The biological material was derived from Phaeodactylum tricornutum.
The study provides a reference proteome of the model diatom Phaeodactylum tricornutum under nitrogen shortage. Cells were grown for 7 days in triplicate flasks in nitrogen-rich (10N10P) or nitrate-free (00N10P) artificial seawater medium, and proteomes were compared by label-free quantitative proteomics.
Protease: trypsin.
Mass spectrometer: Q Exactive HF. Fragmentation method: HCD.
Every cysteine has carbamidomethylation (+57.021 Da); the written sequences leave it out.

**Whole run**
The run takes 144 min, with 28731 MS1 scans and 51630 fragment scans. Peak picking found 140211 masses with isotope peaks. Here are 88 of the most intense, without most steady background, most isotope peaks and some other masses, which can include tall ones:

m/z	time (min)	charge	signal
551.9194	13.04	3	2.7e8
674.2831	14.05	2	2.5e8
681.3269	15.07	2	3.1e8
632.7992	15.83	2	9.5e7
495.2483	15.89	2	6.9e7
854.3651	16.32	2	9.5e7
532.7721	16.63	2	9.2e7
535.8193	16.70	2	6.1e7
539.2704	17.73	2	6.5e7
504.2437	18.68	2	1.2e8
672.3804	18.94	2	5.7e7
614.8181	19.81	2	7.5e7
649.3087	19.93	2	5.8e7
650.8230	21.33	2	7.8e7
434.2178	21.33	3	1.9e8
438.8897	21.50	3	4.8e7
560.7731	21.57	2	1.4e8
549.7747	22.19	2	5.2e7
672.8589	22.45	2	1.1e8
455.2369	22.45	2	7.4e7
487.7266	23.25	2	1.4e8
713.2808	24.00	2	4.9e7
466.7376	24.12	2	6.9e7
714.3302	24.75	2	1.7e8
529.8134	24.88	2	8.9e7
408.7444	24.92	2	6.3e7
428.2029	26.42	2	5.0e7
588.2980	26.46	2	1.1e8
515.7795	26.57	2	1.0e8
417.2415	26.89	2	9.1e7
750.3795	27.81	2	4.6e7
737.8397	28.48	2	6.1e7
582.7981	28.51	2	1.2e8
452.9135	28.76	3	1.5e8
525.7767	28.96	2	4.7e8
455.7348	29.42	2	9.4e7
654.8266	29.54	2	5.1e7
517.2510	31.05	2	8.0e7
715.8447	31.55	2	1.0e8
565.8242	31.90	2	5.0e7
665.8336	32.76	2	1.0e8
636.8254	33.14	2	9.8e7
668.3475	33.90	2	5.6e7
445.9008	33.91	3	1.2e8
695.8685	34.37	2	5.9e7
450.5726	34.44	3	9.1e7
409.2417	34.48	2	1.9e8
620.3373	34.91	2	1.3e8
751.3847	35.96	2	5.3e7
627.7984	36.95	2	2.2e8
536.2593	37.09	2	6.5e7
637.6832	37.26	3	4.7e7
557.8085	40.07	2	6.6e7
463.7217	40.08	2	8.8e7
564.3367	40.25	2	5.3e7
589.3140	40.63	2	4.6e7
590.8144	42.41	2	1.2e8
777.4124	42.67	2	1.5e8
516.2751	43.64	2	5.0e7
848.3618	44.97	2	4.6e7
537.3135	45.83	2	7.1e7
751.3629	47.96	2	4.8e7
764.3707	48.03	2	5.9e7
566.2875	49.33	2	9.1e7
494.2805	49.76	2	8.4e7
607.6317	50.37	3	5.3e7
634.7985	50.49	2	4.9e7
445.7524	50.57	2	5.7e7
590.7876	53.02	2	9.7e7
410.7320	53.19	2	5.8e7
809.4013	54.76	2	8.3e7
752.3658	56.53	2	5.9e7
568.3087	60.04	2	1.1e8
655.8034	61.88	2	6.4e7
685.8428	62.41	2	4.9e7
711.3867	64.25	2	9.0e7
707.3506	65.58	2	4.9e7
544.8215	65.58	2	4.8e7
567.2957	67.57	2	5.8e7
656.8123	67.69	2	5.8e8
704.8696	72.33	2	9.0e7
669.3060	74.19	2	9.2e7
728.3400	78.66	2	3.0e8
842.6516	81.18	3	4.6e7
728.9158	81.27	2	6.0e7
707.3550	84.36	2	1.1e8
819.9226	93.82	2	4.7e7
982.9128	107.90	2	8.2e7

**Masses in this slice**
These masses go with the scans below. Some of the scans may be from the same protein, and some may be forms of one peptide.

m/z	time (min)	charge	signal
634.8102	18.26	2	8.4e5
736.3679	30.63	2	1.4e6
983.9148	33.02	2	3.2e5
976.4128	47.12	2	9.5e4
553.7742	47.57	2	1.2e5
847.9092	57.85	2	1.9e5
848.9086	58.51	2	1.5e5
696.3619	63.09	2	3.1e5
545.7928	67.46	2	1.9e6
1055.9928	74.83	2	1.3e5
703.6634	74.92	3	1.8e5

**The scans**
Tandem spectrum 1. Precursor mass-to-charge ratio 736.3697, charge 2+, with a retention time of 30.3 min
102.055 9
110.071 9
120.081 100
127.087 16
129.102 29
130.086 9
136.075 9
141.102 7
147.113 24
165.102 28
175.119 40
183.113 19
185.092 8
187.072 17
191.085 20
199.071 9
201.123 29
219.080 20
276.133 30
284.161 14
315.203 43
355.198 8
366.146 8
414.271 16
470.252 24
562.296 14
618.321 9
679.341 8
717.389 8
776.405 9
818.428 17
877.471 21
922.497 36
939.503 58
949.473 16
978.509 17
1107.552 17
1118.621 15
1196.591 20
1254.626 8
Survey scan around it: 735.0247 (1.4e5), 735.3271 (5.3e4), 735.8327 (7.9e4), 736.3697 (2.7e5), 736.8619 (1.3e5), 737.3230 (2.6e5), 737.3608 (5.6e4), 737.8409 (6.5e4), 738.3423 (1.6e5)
Peak identities:
102.055: imm E
120.081: imm F
175.119: y1
276.133: b2
470.252: y9^2
939.503: y9
1107.552: y11-18
1196.591: y12
Top hit: FQAGEPPTNLGANR
Confidence: 0.60
Other candidates: something unlisted, probability 0.40
Protein: Rab GDP dissociation inhibitor (PTTT1_LOCUS21044, A0A8J9S678), if the peptide is right
Probably mixed in: M(ox)AFETTTITTGQR (2+), giving b2 219.080, b3 366.146, y5 562.296, y8 877.471, y11 1254.626

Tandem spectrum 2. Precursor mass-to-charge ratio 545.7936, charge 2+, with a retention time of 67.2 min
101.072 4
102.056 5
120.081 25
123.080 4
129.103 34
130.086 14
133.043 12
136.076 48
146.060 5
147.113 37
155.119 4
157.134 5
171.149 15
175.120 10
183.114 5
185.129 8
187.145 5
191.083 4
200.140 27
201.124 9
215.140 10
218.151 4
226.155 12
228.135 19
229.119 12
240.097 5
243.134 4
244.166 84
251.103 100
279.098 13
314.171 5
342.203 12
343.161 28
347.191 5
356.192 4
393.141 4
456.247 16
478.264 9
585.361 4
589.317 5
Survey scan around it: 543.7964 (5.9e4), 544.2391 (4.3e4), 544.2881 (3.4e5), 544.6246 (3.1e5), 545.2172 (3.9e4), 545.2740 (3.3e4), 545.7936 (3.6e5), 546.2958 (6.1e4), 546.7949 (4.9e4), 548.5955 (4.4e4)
Peak identities:
129.103: y1-18
130.086: y1-17
136.076: imm Y
147.113: y1
200.140: int. NI-28
201.124: int. ID-28
226.155: y2-18
228.135: int. NI
229.119: int. ID
244.166: y2
251.103: a2
279.098: b2
342.203: int. IDL
343.161: int. NID
393.141: b3
456.247: int. NIDL
585.361: y5
Top hit: DYNIDLIPK
Confidence: 0.98
Other candidates: none found
Protein: Rab GDP dissociation inhibitor (PTTT1_LOCUS21044, A0A8J9S678)

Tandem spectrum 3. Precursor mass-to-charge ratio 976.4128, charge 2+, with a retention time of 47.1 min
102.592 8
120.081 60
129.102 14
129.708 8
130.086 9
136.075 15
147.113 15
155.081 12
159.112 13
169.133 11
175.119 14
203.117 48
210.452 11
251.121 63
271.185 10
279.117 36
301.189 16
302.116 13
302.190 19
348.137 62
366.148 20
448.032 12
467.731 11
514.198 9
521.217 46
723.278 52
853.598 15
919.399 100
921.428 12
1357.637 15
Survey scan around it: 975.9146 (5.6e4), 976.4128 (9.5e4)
Peak identities:
120.081: imm F
129.102: y1-18
130.086: y1-17
136.075: imm Y
147.113: y1
251.121: a2
279.117: b2
348.137: b3-18
366.148: b3
521.217: y5
723.278: y7
919.399: y9
Top hit: FMSVSSTYEPVSDGSDDK with an M+1 precursor
Confidence: 0.90
Other candidates: none found
Protein: Rab GDP dissociation inhibitor (PTTT1_LOCUS21044, A0A8J9S678)

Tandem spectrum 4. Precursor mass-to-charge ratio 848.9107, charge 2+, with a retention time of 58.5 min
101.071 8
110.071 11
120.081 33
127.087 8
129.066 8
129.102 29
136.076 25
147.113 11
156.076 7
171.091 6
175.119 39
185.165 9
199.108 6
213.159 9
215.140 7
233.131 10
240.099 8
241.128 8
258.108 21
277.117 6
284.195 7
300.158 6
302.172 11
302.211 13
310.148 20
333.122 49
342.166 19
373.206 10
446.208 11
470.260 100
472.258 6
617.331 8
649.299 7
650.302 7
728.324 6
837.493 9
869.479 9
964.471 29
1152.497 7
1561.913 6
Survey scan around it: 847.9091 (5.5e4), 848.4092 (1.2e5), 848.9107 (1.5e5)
Peak identities:
120.081: imm F
129.102: y1-18
136.076: imm Y
147.113: y1
284.195: int. IIG
333.122: b3
373.206: y3
446.208: b4
470.260: y4
617.331: y5
964.471: y8
Top hit: ANM(ox)IIGDPSYFPPEK with an M+2 precursor
Confidence: 0.99
Other candidates: none found
Protein: Rab GDP dissociation inhibitor (PTTT1_LOCUS21044, A0A8J9S678)

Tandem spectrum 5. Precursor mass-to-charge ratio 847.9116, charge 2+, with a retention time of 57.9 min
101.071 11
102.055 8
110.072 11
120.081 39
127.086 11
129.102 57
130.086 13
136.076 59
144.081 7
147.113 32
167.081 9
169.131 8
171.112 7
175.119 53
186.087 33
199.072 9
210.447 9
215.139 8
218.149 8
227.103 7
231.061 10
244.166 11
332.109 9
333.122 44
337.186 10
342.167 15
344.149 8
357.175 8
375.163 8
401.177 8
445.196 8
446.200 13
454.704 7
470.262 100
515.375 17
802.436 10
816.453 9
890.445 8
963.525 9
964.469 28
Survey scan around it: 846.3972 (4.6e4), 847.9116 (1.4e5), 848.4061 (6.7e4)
Peak identities:
102.055: imm E
120.081: imm F
129.102: y1-18
130.086: y1-17
136.076: imm Y
147.113: y1
171.112: int. IG
186.087: b2
227.103: int. PE
333.122: b3
446.200: b4
470.262: y4
964.469: y8
Top hit: ANM(ox)IIGDPSYFPPEK
Confidence: 0.60
Other candidates: something unlisted, probability 0.40
Protein: Rab GDP dissociation inhibitor (PTTT1_LOCUS21044, A0A8J9S678), if the peptide is right

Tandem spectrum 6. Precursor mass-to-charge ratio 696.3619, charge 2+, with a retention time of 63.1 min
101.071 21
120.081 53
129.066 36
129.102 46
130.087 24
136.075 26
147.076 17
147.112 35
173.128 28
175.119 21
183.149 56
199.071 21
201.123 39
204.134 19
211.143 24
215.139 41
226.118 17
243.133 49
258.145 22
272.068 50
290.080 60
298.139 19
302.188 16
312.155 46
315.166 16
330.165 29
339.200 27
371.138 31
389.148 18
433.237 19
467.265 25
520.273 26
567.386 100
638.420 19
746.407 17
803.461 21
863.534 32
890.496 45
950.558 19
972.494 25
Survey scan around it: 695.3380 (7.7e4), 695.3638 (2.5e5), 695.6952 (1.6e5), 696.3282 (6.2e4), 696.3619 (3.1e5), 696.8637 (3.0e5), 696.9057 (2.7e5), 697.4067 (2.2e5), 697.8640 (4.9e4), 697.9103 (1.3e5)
Peak identities:
101.071: imm Q
129.102: y1-18
130.087: y1-17
147.112: y1
204.134: y2
258.145: int. ISG
272.068: b2-18
290.080: b2
315.166: y3-17
371.138: b3-18
389.148: b3
433.237: y4
520.273: y5
803.461: y8
890.496: y9
Top hit: ECVISGLLSTQGK
Confidence: 0.99
Other candidates: none found
Protein: Rab GDP dissociation inhibitor (PTTT1_LOCUS21044, A0A8J9S678)

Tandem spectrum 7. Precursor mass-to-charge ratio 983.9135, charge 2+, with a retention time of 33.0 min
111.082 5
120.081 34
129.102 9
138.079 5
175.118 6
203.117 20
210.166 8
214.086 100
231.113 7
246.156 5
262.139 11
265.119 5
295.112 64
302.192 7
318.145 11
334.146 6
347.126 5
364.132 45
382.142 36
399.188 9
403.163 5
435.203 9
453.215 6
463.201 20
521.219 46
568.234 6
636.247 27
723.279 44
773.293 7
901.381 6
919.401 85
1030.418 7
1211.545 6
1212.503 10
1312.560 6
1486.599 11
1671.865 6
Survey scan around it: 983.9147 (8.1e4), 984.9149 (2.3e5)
Peak identities:
120.081: imm F
129.102: y1-18
231.113: b2-64
262.139: y2
265.119: int. TY
295.112: b2
318.145: b3-64
364.132: b3-18
382.142: b3
399.188: int. PVSD
463.201: b4-18
521.219: y5
568.234: b5
636.247: y6
723.279: y7
901.381: b8-18
919.401: b8
1030.418: b9-18
1312.560: y12
1486.599: y14
Top hit: FM(ox)SVSSTYEPVSDGSDDK
Confidence: 0.99
Other candidates: none found
Protein: Rab GDP dissociation inhibitor (PTTT1_LOCUS21044, A0A8J9S678)

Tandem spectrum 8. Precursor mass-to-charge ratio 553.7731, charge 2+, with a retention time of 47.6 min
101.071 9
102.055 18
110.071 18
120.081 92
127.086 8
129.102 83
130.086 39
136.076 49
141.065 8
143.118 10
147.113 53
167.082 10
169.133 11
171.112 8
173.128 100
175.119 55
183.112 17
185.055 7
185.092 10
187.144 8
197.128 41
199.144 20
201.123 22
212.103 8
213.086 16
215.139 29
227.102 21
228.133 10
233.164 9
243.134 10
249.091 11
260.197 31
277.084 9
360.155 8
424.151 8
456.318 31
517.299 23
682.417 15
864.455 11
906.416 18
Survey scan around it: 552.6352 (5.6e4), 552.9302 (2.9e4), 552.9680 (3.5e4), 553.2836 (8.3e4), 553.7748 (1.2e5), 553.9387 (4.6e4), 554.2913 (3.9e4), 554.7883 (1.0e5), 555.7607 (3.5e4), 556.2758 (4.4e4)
Peak identities:
102.055: imm E
129.102: y1-18
130.086: y1-17
147.113: y1
173.128: a2
183.112: b2-18
201.123: b2
260.197: y2
906.416: y8
Top hit: SLGEMEEALK
Confidence: 0.90
Other candidates: none found
Protein: Coenzyme Q-binding protein COQ10 START domain-containing protein (PHATRDRAFT_31407, B7FR91)

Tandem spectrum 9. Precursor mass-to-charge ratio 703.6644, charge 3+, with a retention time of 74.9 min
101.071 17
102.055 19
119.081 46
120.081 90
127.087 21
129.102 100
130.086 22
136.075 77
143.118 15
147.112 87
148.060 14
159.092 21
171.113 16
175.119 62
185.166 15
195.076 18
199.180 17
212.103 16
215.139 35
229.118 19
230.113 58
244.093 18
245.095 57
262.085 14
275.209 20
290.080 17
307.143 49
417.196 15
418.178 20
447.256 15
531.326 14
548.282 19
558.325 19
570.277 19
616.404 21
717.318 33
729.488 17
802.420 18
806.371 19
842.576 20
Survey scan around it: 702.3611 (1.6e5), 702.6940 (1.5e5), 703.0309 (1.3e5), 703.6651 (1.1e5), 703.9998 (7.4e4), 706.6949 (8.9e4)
Peak identities:
101.071: imm Q
102.055: imm E
129.102: y1-18
130.086: y1-17
147.112: y1
171.113: a2
307.143: y2
418.178: y3-17
548.282: y4
570.277: b5
717.318: b6
806.371: y6
Top hit: TPEEIM(ox)IDSSALEEIQCK
Confidence: 0.90
Other candidates: none found
Protein: Coenzyme Q-binding protein COQ10 START domain-containing protein (PHATRDRAFT_31407, B7FR91)

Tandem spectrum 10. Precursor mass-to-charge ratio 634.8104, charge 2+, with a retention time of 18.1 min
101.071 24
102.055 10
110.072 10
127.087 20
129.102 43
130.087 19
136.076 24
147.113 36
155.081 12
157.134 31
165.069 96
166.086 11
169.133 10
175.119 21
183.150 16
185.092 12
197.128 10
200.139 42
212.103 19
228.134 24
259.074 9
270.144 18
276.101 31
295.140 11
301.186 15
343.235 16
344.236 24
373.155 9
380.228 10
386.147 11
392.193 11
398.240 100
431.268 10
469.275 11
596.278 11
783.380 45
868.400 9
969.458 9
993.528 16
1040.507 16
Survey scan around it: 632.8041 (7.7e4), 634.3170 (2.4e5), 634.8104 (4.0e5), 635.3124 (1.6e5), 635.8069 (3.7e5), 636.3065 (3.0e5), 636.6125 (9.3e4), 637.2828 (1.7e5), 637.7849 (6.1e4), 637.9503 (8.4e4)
Peak identities:
101.071: imm Q
129.102: y1-18
130.087: y1-17
147.113: y1
212.103: b2-64
259.074: b2-17
276.101: b2
301.186: y3
373.155: b3
380.228: y4-18
386.147: int. PGCA
392.193: y8^2
398.240: y4
469.275: y5
783.380: y8
993.528: y10
Top hit: M(ox)QPLPGCAPPGK
Confidence: 0.99
Other candidates: none found
Protein: Coenzyme Q-binding protein COQ10 START domain-containing protein (PHATRDRAFT_31407, B7FR91)

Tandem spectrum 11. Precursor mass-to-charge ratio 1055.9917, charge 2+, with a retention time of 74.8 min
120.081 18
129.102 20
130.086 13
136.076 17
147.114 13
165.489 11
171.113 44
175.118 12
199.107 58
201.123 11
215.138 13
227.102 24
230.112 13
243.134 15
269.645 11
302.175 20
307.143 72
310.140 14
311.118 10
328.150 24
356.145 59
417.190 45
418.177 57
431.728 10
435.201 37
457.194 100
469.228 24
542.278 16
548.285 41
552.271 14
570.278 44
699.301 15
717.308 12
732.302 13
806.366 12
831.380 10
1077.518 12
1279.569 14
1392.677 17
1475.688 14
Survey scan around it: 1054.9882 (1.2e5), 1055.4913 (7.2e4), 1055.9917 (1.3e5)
Peak identities:
129.102: y1-18
130.086: y1-17
147.114: y1
171.113: a2
199.107: b2
215.138: int. EI-28
227.102: int. PE
243.134: int. EI
307.143: y2
310.140: b3-18
328.150: b3
356.145: int. PEE
417.190: y3-18
418.177: y3-17
435.201: y3
457.194: b4
469.228: int. PEEI
542.278: a5
548.285: y4
552.271: b5-18
570.278: b5
699.301: b6-18
717.308: b6
806.366: y6
1077.518: y9
1279.569: y11
1392.677: y12
Top hit: TPEEIM(ox)IDSSALEEIQCK with an M+2 precursor
Confidence: 0.99
Other candidates: none found
Protein: Coenzyme Q-binding protein COQ10 START domain-containing protein (PHATRDRAFT_31407, B7FR91)

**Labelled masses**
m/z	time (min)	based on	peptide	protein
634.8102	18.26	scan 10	M(ox)QPLPGCAPPGK	Coenzyme Q-binding protein COQ10 START domain-containing protein (B7FR91)
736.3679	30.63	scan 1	FQAGEPPTNLGANR (uncertain)	Rab GDP dissociation inhibitor (A0A8J9S678), if the peptide is right
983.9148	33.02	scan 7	FM(ox)SVSSTYEPVSDGSDDK	Rab GDP dissociation inhibitor (A0A8J9S678)
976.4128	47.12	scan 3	FMSVSSTYEPVSDGSDDK with an M+1 precursor	Rab GDP dissociation inhibitor (A0A8J9S678)
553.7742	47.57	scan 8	SLGEMEEALK	Coenzyme Q-binding protein COQ10 START domain-containing protein (B7FR91)
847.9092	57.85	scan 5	ANM(ox)IIGDPSYFPPEK (uncertain)	Rab GDP dissociation inhibitor (A0A8J9S678), if the peptide is right
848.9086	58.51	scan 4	ANM(ox)IIGDPSYFPPEK with an M+2 precursor	Rab GDP dissociation inhibitor (A0A8J9S678)
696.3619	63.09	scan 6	ECVISGLLSTQGK	Rab GDP dissociation inhibitor (A0A8J9S678)
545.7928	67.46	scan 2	DYNIDLIPK	Rab GDP dissociation inhibitor (A0A8J9S678)
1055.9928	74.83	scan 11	TPEEIM(ox)IDSSALEEIQCK with an M+2 precursor	Coenzyme Q-binding protein COQ10 START domain-containing protein (B7FR91)
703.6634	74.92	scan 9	TPEEIM(ox)IDSSALEEIQCK	Coenzyme Q-binding protein COQ10 START domain-containing protein (B7FR91)

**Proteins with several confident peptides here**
- Scans 2, 3, 4, 6 and 7: 4 peptides of Rab GDP dissociation inhibitor (PTTT1_LOCUS21044, A0A8J9S678). These scans cover residues 20-32, 73-81, 280-294 and 384-401 of its 446 residues. Scans 1 and 5 may belong here too.
- Scans 8, 9, 10 and 11: 3 peptides of Coenzyme Q-binding protein COQ10 START domain-containing protein (PHATRDRAFT_31407, B7FR91). These scans cover residues 168-177, 324-341 and 448-459 of its 504 residues.